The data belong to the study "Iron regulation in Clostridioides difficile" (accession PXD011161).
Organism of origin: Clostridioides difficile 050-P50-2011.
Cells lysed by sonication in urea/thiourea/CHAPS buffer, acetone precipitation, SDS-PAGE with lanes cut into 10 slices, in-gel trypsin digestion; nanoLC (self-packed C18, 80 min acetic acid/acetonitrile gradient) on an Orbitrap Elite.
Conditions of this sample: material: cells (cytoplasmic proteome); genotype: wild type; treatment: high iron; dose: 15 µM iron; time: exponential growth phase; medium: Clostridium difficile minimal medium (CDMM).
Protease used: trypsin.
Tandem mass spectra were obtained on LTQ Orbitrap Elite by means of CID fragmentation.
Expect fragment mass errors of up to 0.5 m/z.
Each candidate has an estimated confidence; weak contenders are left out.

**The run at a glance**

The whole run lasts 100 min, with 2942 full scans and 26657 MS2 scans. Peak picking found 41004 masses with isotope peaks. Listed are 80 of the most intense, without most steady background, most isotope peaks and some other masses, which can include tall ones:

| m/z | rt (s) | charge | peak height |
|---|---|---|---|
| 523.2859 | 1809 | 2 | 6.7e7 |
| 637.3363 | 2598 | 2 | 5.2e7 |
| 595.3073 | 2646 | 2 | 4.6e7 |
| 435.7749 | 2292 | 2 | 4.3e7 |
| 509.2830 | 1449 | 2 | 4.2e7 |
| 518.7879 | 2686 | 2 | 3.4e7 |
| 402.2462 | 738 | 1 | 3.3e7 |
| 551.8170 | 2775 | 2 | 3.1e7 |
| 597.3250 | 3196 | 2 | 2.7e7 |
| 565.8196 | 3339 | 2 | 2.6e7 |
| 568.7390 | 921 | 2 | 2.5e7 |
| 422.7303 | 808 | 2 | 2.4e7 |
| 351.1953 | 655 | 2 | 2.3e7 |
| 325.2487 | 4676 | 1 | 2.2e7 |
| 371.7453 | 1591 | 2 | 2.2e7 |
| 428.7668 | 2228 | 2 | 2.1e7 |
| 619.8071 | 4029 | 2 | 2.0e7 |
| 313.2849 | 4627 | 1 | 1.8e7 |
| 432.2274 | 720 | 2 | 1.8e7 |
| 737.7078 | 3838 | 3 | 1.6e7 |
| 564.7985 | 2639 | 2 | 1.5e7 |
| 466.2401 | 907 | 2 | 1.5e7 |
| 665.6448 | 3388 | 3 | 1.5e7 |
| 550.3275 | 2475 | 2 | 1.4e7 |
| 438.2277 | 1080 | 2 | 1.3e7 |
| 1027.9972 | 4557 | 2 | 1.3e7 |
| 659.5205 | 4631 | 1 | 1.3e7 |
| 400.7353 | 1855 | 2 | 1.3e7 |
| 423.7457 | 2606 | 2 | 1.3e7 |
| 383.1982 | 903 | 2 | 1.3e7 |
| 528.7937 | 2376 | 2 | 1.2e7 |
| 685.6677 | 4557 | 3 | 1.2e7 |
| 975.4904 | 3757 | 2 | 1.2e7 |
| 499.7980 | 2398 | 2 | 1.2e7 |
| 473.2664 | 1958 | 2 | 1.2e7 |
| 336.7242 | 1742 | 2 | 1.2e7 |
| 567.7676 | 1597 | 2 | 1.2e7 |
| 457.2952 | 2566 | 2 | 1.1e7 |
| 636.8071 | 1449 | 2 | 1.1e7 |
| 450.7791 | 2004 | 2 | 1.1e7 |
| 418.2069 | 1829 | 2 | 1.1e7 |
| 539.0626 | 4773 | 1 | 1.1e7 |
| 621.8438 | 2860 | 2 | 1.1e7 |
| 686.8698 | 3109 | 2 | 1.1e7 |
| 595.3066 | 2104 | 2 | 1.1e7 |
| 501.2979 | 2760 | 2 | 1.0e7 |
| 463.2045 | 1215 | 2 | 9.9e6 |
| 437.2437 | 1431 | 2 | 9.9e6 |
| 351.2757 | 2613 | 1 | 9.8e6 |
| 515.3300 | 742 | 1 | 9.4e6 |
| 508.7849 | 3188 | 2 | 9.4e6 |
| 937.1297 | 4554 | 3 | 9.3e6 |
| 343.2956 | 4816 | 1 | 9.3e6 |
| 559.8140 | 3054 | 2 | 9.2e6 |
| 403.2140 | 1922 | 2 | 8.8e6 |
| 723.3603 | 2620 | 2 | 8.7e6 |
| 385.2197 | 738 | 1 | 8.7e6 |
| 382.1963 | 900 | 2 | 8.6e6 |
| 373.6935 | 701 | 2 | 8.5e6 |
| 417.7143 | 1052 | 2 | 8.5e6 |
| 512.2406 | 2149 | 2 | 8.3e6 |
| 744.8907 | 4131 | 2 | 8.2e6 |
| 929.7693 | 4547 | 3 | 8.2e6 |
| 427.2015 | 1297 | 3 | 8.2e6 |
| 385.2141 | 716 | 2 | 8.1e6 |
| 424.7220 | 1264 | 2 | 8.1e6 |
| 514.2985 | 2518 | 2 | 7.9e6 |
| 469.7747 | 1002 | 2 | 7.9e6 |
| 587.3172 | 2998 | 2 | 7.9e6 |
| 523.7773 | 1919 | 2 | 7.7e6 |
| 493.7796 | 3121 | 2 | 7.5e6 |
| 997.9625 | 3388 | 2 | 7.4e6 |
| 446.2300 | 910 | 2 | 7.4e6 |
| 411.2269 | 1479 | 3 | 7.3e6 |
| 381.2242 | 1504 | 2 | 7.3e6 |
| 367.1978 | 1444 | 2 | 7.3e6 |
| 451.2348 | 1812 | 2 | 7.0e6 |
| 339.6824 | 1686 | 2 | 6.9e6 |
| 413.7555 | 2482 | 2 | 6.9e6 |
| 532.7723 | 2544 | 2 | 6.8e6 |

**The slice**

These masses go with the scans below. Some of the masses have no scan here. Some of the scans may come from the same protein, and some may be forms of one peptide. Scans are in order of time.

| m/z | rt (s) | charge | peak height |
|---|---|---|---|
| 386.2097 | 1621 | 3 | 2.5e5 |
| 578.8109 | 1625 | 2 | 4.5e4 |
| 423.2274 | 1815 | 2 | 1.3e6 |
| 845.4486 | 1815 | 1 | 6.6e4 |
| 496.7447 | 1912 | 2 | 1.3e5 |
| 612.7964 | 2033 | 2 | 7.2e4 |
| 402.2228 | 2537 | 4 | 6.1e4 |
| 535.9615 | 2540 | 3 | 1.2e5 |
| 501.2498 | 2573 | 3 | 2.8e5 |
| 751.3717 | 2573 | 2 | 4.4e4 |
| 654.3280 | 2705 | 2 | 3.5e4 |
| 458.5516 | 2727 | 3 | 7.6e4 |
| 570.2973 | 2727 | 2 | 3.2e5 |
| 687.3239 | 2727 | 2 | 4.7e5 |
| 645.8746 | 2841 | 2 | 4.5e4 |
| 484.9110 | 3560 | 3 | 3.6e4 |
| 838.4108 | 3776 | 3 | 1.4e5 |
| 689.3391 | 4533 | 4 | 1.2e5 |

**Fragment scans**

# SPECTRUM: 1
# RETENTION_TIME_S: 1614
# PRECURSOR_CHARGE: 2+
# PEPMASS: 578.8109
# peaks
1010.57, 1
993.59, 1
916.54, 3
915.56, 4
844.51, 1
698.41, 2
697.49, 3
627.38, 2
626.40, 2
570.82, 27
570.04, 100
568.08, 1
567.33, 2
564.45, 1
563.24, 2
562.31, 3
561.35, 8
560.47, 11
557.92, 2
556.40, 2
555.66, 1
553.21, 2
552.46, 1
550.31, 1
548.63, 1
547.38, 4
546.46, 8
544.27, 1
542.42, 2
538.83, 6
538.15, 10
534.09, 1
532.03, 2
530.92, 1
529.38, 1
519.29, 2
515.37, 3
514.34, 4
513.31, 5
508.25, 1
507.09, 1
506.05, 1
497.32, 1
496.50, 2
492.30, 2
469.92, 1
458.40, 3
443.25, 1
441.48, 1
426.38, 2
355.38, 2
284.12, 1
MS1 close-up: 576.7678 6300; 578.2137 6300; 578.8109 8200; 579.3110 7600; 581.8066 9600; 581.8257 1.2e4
Best candidate: QIAM(+15.99)ALSAAHK (99%)
Protein: non-specific serine/threonine protein kinase (prkC_2, A0AB74R2A2)
Interpreted peaks: y9++ (458.40), parent-H2O++ (570.04), b6-NH3 (627.38), y7 (697.49), y7 isotope (698.41), y9 (915.56), y9 isotope (916.54)

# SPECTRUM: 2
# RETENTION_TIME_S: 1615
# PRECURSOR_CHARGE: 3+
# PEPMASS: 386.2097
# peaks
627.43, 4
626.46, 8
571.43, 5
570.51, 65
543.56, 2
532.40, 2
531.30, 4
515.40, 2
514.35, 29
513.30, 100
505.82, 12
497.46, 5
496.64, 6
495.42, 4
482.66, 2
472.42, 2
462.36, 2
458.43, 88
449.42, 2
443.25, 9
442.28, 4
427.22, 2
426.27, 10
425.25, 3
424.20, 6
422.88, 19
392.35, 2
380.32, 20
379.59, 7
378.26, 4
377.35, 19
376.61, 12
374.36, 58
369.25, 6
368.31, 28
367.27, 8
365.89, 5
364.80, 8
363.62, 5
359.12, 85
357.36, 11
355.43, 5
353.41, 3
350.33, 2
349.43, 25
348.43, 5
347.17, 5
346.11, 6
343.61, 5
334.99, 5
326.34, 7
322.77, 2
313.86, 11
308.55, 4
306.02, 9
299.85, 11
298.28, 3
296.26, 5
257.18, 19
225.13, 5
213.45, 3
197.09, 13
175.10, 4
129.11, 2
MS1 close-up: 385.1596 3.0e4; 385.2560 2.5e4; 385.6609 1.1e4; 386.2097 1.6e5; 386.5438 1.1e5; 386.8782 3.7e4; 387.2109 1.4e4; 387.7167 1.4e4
Best candidate: QIAM(+15.99)ALSAAHK (99%)
Protein: non-specific serine/threonine protein kinase (prkC_2, A0AB74R2A2)
Interpreted peaks: y5++ or b5-H2O++ (257.18), y9+++ (306.02), y6++ or b6-H2O++ (313.86), y7++ (349.43), b7-H2O++ (357.36), parent-H2O+++ (380.32), y8++ (422.88), y4 (426.27), y4 isotope (427.22), b4-NH3 (443.25), y9++ (458.43), b10++ or y10-H2O++ (505.82), y5 (513.30), y5 isotope (514.35), b5 (531.30), y6 (626.46), y6 isotope (627.43)

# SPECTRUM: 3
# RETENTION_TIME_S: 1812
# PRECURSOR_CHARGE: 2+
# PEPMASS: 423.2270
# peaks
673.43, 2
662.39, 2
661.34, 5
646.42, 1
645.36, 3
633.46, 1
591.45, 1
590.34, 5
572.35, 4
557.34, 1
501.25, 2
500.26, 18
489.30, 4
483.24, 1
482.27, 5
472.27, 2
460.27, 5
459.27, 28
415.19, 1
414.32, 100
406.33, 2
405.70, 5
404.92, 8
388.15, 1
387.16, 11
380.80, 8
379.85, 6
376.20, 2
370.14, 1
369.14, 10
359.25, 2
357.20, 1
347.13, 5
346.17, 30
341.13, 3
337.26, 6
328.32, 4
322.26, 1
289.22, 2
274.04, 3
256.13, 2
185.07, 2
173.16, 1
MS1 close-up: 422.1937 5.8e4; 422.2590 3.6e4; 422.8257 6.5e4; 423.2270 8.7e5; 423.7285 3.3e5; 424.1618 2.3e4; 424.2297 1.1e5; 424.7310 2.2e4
Best candidate: GDTILGNR (99%)
Protein: non-specific serine/threonine protein kinase (prkC_2, A0AB74R2A2)
Interpreted peaks: b3 (274.04), y6++ (337.26), y3 (346.17), b4-H2O (369.14), b4-H2O isotope (370.14), b4 (387.16), b4 isotope (388.15), parent-H2O++ (414.32), y4 (459.27), y4 isotope (460.27), a5 (472.27), b5-H2O (482.27), b5-H2O isotope (483.24), b5 (500.26), b5 isotope (501.25), y5 (572.35), y6 (673.43)

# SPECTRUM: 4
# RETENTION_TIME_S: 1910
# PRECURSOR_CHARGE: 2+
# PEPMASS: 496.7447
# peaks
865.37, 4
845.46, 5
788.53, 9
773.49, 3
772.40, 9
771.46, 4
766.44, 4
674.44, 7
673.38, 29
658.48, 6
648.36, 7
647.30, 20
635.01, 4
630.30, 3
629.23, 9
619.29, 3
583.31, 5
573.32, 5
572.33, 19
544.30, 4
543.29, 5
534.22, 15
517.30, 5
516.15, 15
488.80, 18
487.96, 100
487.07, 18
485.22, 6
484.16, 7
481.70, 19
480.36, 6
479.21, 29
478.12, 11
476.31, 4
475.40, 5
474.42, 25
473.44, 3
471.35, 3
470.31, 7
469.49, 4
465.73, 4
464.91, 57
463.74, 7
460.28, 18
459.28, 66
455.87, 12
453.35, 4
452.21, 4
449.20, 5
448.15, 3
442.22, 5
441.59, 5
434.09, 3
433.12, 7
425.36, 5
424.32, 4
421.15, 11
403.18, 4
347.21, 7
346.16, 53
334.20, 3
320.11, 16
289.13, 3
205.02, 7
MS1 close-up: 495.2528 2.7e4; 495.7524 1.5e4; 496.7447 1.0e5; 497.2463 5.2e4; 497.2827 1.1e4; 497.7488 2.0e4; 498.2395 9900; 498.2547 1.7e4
Against scan 3, this peptide measures about 147.04 Da heavier. Shared peaks include that scan's y3, y4, y5 and y6. Moved by the same mass: that scan's b3 to 421.15 (b4 here), b4 to 534.22 (b5 here), b5 to 647.30 (b6 here).
Best candidate: M(+15.99)GDTILGNR (99%)
Protein: non-specific serine/threonine protein kinase (prkC_2, A0AB74R2A2)
Interpreted peaks: b2 (205.02), y2 (289.13), b3 (320.11), y3 (346.16), b4-H2O (403.18), b4 (421.15), y4-NH3 (442.22), y4 (459.28), y4 isotope (460.28), parent-H2O++ (487.96), b5-H2O (516.15), b5-H2O isotope (517.30), b5 (534.22), y5 (572.33), y5 isotope (573.32), a6 (619.29), b6-H2O (629.23), b6-H2O isotope (630.30), b6 (647.30), b6 isotope (648.36), y6 (673.38), y6 isotope (674.44), y7-NH3 (771.46), y7 (788.53), y8 (845.46)

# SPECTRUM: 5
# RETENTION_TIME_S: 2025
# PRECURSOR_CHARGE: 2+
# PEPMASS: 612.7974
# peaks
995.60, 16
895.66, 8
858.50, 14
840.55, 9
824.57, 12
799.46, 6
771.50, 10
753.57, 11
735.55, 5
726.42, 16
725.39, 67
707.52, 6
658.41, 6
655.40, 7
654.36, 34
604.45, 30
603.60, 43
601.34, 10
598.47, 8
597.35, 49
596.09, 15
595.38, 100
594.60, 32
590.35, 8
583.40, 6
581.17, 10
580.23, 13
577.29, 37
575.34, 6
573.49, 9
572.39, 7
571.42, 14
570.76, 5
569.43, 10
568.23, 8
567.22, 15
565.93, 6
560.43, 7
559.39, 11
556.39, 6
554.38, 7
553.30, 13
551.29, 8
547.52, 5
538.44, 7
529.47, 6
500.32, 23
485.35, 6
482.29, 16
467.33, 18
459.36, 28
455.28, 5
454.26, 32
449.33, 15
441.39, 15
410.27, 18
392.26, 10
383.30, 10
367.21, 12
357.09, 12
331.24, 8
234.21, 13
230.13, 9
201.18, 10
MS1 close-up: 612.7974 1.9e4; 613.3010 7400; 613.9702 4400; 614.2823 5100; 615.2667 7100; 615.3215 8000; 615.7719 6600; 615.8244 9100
Best candidate: EAEAVASLSHPN (99%)
Protein: non-specific serine/threonine protein kinase (prkC_2, A0AB74R2A2)
Interpreted peaks: b2 (201.18), y2 (230.13), y3 (367.21), b4-H2O (383.30), y4 (454.26), y4 isotope (455.28), b5-H2O (482.29), b5 (500.32), b6-H2O (553.30), y5 (567.22), b6 (571.42), parent-H2O++ (603.60), y6 (654.36), y6 isotope (655.40), b7 (658.41), y7-H2O (707.52), y7 (725.39), y7 isotope (726.42), b8 (771.50), y8 (824.57), b9-H2O (840.55), b9 (858.50), y9 (895.66), b10 (995.60)

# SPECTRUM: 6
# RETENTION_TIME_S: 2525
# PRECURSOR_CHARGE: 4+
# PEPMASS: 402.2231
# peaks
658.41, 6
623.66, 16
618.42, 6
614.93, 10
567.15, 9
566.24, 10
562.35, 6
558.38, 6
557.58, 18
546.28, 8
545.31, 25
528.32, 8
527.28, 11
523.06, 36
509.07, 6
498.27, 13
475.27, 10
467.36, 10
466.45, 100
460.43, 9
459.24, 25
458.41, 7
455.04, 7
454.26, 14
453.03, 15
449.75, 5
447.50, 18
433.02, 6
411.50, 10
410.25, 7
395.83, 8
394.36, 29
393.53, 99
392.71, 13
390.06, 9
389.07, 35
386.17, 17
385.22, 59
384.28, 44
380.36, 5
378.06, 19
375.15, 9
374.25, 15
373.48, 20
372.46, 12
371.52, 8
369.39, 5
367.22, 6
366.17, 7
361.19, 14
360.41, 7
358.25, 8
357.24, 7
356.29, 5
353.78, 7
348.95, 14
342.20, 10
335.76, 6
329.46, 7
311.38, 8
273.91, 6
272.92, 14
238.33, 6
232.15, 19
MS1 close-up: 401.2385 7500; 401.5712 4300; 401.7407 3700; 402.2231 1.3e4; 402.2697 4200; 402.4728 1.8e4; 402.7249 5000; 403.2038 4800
Best candidate: DIKPHNILISNEGR (98%)
Protein: non-specific serine/threonine protein kinase (prkC_2, A0AB74R2A2)
Interpreted peaks: y2 (232.15), b3 (357.24), y3 (361.19), y10+++ (385.22), b8++ (466.45), y4 (475.27), b9++ (523.06), y5 (562.35), b10++ (566.24), b11++ (623.66)

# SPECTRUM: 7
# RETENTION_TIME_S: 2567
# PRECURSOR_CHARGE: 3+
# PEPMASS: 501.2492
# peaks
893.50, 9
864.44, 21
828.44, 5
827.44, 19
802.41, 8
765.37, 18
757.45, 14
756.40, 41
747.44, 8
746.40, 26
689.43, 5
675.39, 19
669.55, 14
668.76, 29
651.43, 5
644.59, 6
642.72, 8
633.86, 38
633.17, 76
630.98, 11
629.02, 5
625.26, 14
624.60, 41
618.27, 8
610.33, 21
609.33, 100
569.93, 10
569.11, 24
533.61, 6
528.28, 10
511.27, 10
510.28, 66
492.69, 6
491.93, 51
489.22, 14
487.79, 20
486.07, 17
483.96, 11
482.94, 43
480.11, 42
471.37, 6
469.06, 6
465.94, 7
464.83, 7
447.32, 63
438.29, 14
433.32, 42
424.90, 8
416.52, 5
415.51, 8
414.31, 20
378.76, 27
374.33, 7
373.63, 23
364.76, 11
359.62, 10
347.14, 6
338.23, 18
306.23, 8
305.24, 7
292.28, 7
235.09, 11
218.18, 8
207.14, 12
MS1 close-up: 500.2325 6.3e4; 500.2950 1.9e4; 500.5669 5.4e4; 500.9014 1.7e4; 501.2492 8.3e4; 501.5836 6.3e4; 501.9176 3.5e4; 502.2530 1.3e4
Best candidate: KIGDGGM(+15.99)AFVYEAK (99%)
Protein: non-specific serine/threonine protein kinase (prkC_2, A0AB74R2A2)
Interpreted peaks: y2 (218.18), y5++ (305.24), b7++ (338.23), y3 (347.14), b8-H2O++ (364.76), b8++ (373.63), y6++ (378.76), b4 or y7++ (414.31), b9-H2O++ (438.29), b9++ (447.32), b5 (471.37), y8++ or b10-H2O++ (487.79), y4 (510.28), b6 (528.28), y5 (609.33), y5 isotope (610.33), y12++ (630.98), b12-H2O++ (633.86), b7 (675.39), b8 (746.40), b8 isotope (747.44), y6 (756.40), y6 isotope (757.45), y7 (827.44), y7 isotope (828.44), b9 (893.50)

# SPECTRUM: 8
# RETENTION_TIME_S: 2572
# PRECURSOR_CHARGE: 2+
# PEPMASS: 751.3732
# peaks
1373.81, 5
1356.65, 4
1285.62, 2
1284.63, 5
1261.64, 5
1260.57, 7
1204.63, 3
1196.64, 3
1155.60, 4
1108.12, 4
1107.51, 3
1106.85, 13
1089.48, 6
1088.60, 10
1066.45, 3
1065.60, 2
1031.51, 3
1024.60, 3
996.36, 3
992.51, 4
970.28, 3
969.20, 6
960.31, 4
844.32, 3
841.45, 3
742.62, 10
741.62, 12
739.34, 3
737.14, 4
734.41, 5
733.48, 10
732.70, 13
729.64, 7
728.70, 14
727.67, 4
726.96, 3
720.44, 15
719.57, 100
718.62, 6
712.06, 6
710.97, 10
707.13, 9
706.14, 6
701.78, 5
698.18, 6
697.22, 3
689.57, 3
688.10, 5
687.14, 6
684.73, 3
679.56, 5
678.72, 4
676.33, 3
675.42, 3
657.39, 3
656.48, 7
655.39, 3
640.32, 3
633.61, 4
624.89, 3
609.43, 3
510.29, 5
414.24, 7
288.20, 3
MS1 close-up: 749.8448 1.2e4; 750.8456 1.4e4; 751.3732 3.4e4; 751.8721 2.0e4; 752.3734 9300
Best candidate: KIGDGGM(+15.99)AFVYEAK (99%)
Protein: non-specific serine/threonine protein kinase (prkC_2, A0AB74R2A2)
Interpreted peaks: y5 (609.43), b7 (675.42), y6-NH3 (739.34), b10 (992.51), y9 (1031.51), y10 (1088.60), y10 isotope (1089.48), b11 (1155.60), y12 (1260.57), y12 isotope (1261.64), b12 (1284.63), b12 isotope (1285.62), y13-NH3 (1356.65)

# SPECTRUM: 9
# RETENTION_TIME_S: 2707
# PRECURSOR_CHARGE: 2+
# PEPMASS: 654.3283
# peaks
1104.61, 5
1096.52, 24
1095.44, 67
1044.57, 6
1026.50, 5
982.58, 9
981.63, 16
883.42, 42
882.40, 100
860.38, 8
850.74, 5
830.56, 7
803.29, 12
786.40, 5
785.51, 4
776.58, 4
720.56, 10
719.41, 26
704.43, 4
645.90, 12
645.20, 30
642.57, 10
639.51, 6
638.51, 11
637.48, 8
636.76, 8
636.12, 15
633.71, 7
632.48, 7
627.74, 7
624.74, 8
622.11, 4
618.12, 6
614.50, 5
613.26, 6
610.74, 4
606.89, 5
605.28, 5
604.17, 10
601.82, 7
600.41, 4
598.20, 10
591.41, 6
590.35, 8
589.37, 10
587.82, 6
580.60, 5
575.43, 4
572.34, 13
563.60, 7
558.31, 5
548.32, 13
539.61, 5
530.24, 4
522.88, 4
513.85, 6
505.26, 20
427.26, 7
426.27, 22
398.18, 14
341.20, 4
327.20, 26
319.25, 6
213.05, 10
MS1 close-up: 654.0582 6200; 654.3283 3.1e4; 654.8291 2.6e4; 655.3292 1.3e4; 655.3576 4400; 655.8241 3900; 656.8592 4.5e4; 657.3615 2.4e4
Best candidate: IVNVYDVGEDGK (99%)
Protein: non-specific serine/threonine protein kinase (prkC_2, A0AB74R2A2)
Interpreted peaks: b2 (213.05), y3 (319.25), b3 (327.20), a4 (398.18), b4 (426.27), b4 isotope (427.26), y5 (505.26), y10++ (548.32), b5-NH3 (572.34), b5 (589.37), y11++ (598.20), y6 (604.17), y6 isotope (605.28), parent-H2O++ (645.20), b6 (704.43), y7 (719.41), y7 isotope (720.56), b7-H2O (785.51), b7-NH3 (786.40), b7 (803.29), b8 (860.38), y8 (882.40), y8 isotope (883.42), y9 (981.63), y9 isotope (982.58), y10 (1095.44), y10 isotope (1096.52), b10 (1104.61)

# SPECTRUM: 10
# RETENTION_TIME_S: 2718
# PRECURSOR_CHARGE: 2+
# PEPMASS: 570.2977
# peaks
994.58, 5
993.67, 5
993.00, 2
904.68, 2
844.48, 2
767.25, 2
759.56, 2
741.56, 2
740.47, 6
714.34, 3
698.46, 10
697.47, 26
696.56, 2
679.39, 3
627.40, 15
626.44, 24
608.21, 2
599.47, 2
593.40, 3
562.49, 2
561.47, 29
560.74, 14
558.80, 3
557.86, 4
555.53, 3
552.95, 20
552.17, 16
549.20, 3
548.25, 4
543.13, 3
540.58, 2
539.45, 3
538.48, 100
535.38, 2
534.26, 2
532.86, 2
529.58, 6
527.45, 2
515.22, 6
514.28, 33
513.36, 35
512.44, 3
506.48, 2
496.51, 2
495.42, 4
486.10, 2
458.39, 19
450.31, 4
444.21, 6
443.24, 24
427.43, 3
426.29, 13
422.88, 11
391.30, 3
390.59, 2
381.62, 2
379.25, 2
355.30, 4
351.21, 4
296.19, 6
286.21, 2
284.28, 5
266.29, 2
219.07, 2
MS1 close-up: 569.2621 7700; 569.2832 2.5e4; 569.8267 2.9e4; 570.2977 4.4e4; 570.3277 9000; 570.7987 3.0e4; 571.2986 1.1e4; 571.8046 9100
Relative to scan 2, this peptide measures about 17.03 Da lighter. Recurring here: scan 2's y4, y5, y6, y8++ and y9++.
Best candidate: (-17.03)-QIAM(+15.99)ALSAAHK (99%)
Protein: non-specific serine/threonine protein kinase (prkC_2, A0AB74R2A2)
Interpreted peaks: y2-H2O (266.29), y2 (284.28), b3 (296.19), y3 (355.30), y8++ (422.88), y4 (426.29), y4 isotope (427.43), b4 (443.24), b4 isotope (444.21), y9++ (458.39), y5-H2O (495.42), y5 (513.36), parent-H2O++ (561.47), y6 (626.44), b6 (627.40), y7-H2O (679.39), y7 (697.47), y7 isotope (698.46), b7 (714.34), y8 (844.48), b10 (993.67)

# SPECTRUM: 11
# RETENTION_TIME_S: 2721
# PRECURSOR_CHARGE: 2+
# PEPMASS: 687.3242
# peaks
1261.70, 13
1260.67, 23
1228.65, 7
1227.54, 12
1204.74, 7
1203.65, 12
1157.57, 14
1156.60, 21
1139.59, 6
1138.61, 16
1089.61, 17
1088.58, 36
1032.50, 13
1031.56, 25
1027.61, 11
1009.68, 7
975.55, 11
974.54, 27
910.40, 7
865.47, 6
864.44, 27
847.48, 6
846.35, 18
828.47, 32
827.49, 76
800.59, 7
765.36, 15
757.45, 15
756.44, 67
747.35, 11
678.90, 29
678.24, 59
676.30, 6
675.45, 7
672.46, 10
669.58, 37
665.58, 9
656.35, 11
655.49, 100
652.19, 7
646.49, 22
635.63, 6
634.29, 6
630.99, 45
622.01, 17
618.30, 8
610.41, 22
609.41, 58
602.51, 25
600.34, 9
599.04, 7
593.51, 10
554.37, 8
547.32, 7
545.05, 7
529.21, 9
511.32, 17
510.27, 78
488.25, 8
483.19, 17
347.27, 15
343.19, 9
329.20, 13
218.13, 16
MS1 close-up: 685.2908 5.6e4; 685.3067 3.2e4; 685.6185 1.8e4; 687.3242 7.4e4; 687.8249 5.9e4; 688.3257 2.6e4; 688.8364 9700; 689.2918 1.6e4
Compared with scan 7, the neutral mass is about 128.09 Da lighter. Recurring here: that scan's y2, y3, y4, y5, y6, y7 and y12++. Shifted by that mass: scan 7's b5 to 343.19 (b4 here), b7 to 547.32 (b6 here), b8 to 618.30 (b7 here), b9 to 765.36 (b8 here).
Best candidate: IGDGGM(+15.99)AFVYEAK (99%)
Protein: non-specific serine/threonine protein kinase (prkC_2, A0AB74R2A2)
Interpreted peaks: y2 (218.13), y3-H2O (329.20), b4 (343.19), y3 (347.27), y4 (510.27), y4 isotope (511.32), b6-H2O (529.21), y10++ (545.05), b6 (547.32), y11-H2O++ (593.51), b7-H2O (600.34), y11++ (602.51), y5 (609.41), y5 isotope (610.41), b7 (618.30), y12-H2O++ (622.01), y12++ (630.99), parent-H2O++ (678.24), b8-H2O (747.35), y6 (756.44), y6 isotope (757.45), b8 (765.36), y7 (827.49), y7 isotope (828.47), b9-H2O (846.35), b9 (864.44), b9 isotope (865.47), y8 (974.54), y8 isotope (975.55), b10 (1027.61), y9 (1031.56), y9 isotope (1032.50), y10 (1088.58), y10 isotope (1089.61), b11-H2O (1138.61), b11-H2O isotope (1139.59), b11 (1156.60), b11 isotope (1157.57), y11 (1203.65), y11 isotope (1204.74), b12 (1227.54), b12 isotope (1228.65), y12 (1260.67), y12 isotope (1261.70)

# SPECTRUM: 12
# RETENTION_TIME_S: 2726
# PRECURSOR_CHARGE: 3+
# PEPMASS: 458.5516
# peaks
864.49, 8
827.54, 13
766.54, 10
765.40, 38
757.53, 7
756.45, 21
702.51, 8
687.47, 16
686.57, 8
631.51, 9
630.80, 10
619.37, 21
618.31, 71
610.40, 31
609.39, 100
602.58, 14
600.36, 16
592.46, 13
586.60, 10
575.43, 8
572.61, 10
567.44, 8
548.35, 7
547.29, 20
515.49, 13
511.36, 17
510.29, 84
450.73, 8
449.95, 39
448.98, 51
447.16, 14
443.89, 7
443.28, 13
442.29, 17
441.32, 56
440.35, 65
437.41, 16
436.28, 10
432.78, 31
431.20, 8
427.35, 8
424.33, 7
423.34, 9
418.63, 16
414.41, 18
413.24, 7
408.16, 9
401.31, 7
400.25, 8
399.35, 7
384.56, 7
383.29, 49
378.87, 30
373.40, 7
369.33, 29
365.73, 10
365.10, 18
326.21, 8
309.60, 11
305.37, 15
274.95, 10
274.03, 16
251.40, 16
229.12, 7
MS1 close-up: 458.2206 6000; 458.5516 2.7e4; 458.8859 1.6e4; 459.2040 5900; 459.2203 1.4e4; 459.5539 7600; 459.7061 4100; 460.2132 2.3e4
The same neutral mass as scan 11, at another charge and at about the same time. Recurring here: that scan's b8, b9, y4, y5, y6, y7, y11++ and y12++.
Best candidate: IGDGGM(+15.99)AFVYEAK (99%)
Protein: non-specific serine/threonine protein kinase (prkC_2, A0AB74R2A2)
Interpreted peaks: y5++ (305.37), b7++ (309.60), y6++ (378.87), b8++ (383.29), b5 (400.25), y7++ (414.41), b9++ (432.78), y4 (510.29), y4 isotope (511.36), b6 (547.29), b6 isotope (548.35), y11++ (602.58), y5 (609.39), y5 isotope (610.40), b7 (618.31), b7 isotope (619.37), y12++ (630.80), y6 (756.45), y6 isotope (757.53), b8 (765.40), b8 isotope (766.54), y7 (827.54), b9 (864.49)

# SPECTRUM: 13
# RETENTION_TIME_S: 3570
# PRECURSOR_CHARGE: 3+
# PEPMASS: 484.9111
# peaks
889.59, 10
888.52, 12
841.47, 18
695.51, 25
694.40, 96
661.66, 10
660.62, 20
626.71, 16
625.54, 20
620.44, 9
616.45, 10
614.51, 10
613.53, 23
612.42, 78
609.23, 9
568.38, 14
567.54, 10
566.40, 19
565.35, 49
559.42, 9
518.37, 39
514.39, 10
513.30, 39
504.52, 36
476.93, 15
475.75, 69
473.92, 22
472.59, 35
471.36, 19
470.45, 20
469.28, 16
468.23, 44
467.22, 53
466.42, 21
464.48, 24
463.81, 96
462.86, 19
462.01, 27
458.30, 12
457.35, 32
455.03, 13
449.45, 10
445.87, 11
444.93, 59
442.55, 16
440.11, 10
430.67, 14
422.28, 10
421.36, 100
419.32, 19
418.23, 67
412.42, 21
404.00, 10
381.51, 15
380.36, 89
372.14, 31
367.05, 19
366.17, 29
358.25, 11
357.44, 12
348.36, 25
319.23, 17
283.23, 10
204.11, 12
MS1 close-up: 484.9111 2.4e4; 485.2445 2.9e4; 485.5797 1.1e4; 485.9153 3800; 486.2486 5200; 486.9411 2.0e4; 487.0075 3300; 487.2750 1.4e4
Best candidate: VHYIVM(+15.99)EFVDGK (99%)
Protein: non-specific serine/threonine protein kinase (prkC_2, A0AB74R2A2)
Interpreted peaks: y2 (204.11), y5++ (283.23), y3 (319.23), b6++ (380.36), y4 (418.23), y4 isotope (419.32), y7++ (421.36), b7++ (444.93), b4 (513.30), b4 isotope (514.39), b8++ (518.37), y5 (565.35), y5 isotope (566.40), b5 (612.42), b5 isotope (613.53), b10-H2O++ (616.45), b10++ (625.54), y6 (694.40), y6 isotope (695.51), y7 (841.47), b7 (888.52)

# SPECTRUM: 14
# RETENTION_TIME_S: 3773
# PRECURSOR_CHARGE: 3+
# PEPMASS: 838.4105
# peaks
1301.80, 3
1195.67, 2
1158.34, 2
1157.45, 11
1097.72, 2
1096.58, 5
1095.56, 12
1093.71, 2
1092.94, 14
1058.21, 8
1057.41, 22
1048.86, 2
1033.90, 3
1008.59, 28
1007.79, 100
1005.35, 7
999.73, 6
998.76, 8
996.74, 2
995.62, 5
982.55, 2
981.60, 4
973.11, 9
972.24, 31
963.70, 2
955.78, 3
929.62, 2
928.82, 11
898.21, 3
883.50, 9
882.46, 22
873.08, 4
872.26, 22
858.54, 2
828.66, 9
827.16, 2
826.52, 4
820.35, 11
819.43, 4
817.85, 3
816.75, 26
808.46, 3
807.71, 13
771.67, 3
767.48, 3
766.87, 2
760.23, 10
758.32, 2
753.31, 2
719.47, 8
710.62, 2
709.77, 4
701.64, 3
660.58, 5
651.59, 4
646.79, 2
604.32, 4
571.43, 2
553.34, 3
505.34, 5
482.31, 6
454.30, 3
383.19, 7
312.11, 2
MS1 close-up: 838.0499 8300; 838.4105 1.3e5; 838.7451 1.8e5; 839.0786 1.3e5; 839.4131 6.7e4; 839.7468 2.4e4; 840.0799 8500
Against scan 9, the neutral mass is about 1205.57 Da heavier. The peaks in common include scan 9's y5, y6, y7, y8, y9 and y10.
Best candidate: EAEAVASLSHPNIVNVYDVGEDGK (99%)
Protein: non-specific serine/threonine protein kinase (prkC_2, A0AB74R2A2)
Interpreted peaks: b3-H2O (312.11), b4-H2O (383.19), y5 (505.34), b6-H2O (553.34), b6 (571.43), y6 (604.32), b13++ (660.58), y7 (719.47), y14++ (760.23), b16-H2O++ (807.71), b16++ (816.75), y15++ (828.66), b9 (858.54), y16++ (872.26), y8 (882.46), y8 isotope (883.50), b17++ (898.21), y17++ (928.82), b18++ (955.78), y18++ (972.24), y9 (981.60), y9 isotope (982.55), b10 (995.62), b10 isotope (996.74), y19-H2O++ (998.76), b19++ (1005.35), y19++ (1007.79), b20++ (1033.90), y20++ (1057.41), y21++ (1092.94), y10 (1095.56), y10 isotope (1096.58), y22++ (1157.45)

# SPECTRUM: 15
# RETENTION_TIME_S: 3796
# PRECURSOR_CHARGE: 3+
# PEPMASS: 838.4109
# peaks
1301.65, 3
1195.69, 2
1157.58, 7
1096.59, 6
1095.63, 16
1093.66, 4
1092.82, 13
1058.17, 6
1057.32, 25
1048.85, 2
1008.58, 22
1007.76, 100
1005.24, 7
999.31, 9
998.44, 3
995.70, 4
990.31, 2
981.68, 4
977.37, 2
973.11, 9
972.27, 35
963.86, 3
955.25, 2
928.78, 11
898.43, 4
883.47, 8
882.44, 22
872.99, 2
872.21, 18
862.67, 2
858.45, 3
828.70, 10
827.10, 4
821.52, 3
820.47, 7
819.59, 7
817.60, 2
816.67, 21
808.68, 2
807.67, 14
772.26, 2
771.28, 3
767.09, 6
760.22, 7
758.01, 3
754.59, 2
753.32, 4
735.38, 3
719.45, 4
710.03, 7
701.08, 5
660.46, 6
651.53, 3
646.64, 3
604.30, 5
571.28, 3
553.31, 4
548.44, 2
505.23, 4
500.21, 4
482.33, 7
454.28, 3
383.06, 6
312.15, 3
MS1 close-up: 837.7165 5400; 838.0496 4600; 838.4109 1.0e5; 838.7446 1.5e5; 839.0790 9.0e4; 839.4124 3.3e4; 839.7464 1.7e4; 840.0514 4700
Same precursor as scan 14 and at about the same time. Recurring here: that scan's y10, y14++, y15++, y16++, y17++, y18++, y19++ and y20++.
Best candidate: EAEAVASLSHPNIVNVYDVGEDGK (99%)
Protein: non-specific serine/threonine protein kinase (prkC_2, A0AB74R2A2)
Interpreted peaks: b3-H2O (312.15), b5 (500.21), y5 (505.23), b6-H2O (553.31), b6 (571.28), y6 (604.30), b13++ (660.46), b14++ (710.03), y7 (719.45), y14++ (760.22), b15++ (767.09), b16-H2O++ (807.67), b16++ (816.67), y15++ (828.70), b9 (858.45), y16++ (872.21), y8 (882.44), y8 isotope (883.47), y17++ (928.78), y18++ (972.27), y9 (981.68), b10 (995.70), b19++ (1005.24), y19++ (1007.76), y20++ (1057.32), y21++ or b11 (1092.82), y10 (1095.63), y10 isotope (1096.59)

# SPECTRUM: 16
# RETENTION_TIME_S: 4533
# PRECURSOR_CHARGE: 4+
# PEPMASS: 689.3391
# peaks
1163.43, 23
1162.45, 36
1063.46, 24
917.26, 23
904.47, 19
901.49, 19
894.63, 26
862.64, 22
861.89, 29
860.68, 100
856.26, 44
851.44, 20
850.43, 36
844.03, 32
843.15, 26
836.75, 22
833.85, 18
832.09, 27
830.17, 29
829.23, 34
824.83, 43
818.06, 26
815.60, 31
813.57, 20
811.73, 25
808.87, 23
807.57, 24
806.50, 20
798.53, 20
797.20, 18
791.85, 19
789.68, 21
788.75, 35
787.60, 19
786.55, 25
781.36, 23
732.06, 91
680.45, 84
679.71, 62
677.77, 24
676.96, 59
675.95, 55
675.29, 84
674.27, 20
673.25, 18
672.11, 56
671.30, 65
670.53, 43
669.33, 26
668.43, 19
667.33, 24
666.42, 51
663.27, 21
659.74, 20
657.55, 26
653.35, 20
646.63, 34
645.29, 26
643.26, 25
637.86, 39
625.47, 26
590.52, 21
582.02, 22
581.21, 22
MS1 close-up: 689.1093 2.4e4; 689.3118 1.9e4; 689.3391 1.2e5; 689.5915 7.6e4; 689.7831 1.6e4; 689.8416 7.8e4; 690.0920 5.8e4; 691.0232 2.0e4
Best candidate: AVSNSTM(+15.99)TNIGSIIGSVHYFSPEQAK (90%)
Protein: non-specific serine/threonine protein kinase (prkC_2, A0AB74R2A2)
Interpreted peaks: y13++ or b15++ (732.06), y14++ (788.75), y7 (806.50), b17++ (824.83), y15++ (832.09), y16++ (860.68), b9-H2O (904.47), y17++ (917.26)

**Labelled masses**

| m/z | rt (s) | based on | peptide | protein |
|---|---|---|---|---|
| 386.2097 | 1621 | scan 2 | QIAM(+15.99)ALSAAHK | non-specific serine/threonine protein kinase (A0AB74R2A2) |
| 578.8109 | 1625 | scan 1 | QIAM(+15.99)ALSAAHK | non-specific serine/threonine protein kinase (A0AB74R2A2) |
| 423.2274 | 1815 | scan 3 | GDTILGNR | non-specific serine/threonine protein kinase (A0AB74R2A2) |
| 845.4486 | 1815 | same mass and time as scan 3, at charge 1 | GDTILGNR | non-specific serine/threonine protein kinase (A0AB74R2A2) |
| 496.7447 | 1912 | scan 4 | M(+15.99)GDTILGNR | non-specific serine/threonine protein kinase (A0AB74R2A2) |
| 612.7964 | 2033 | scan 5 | EAEAVASLSHPN | non-specific serine/threonine protein kinase (A0AB74R2A2) |
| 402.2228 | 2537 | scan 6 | DIKPHNILISNEGR | non-specific serine/threonine protein kinase (A0AB74R2A2) |
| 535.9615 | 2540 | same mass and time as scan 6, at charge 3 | DIKPHNILISNEGR | non-specific serine/threonine protein kinase (A0AB74R2A2) |
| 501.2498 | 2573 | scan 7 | KIGDGGM(+15.99)AFVYEAK | non-specific serine/threonine protein kinase (A0AB74R2A2) |
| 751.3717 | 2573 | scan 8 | KIGDGGM(+15.99)AFVYEAK | non-specific serine/threonine protein kinase (A0AB74R2A2) |
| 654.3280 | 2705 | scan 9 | IVNVYDVGEDGK | non-specific serine/threonine protein kinase (A0AB74R2A2) |
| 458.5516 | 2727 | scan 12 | IGDGGM(+15.99)AFVYEAK | non-specific serine/threonine protein kinase (A0AB74R2A2) |
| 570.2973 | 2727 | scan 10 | (-17.03)-QIAM(+15.99)ALSAAHK | non-specific serine/threonine protein kinase (A0AB74R2A2) |
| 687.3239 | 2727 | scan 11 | IGDGGM(+15.99)AFVYEAK | non-specific serine/threonine protein kinase (A0AB74R2A2) |
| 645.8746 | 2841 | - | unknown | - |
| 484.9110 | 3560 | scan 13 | VHYIVM(+15.99)EFVDGK | non-specific serine/threonine protein kinase (A0AB74R2A2) |
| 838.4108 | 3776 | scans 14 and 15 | EAEAVASLSHPNIVNVYDVGEDGK | non-specific serine/threonine protein kinase (A0AB74R2A2) |
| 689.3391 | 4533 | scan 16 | AVSNSTM(+15.99)TNIGSIIGSVHYFSPEQAK | non-specific serine/threonine protein kinase (A0AB74R2A2) |

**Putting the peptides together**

- Scans 1, 2, 3, 4, 5, 6, 7, 8, 9, 10, 11, 12, 13, 14, 15 and 16: 11 peptides of non-specific serine/threonine protein kinase (prkC_2, A0AB74R2A2). These scans cover residues 1-9, 15-28, 58-93, 116-126, 133-146 and 158-183 of its 671 residues.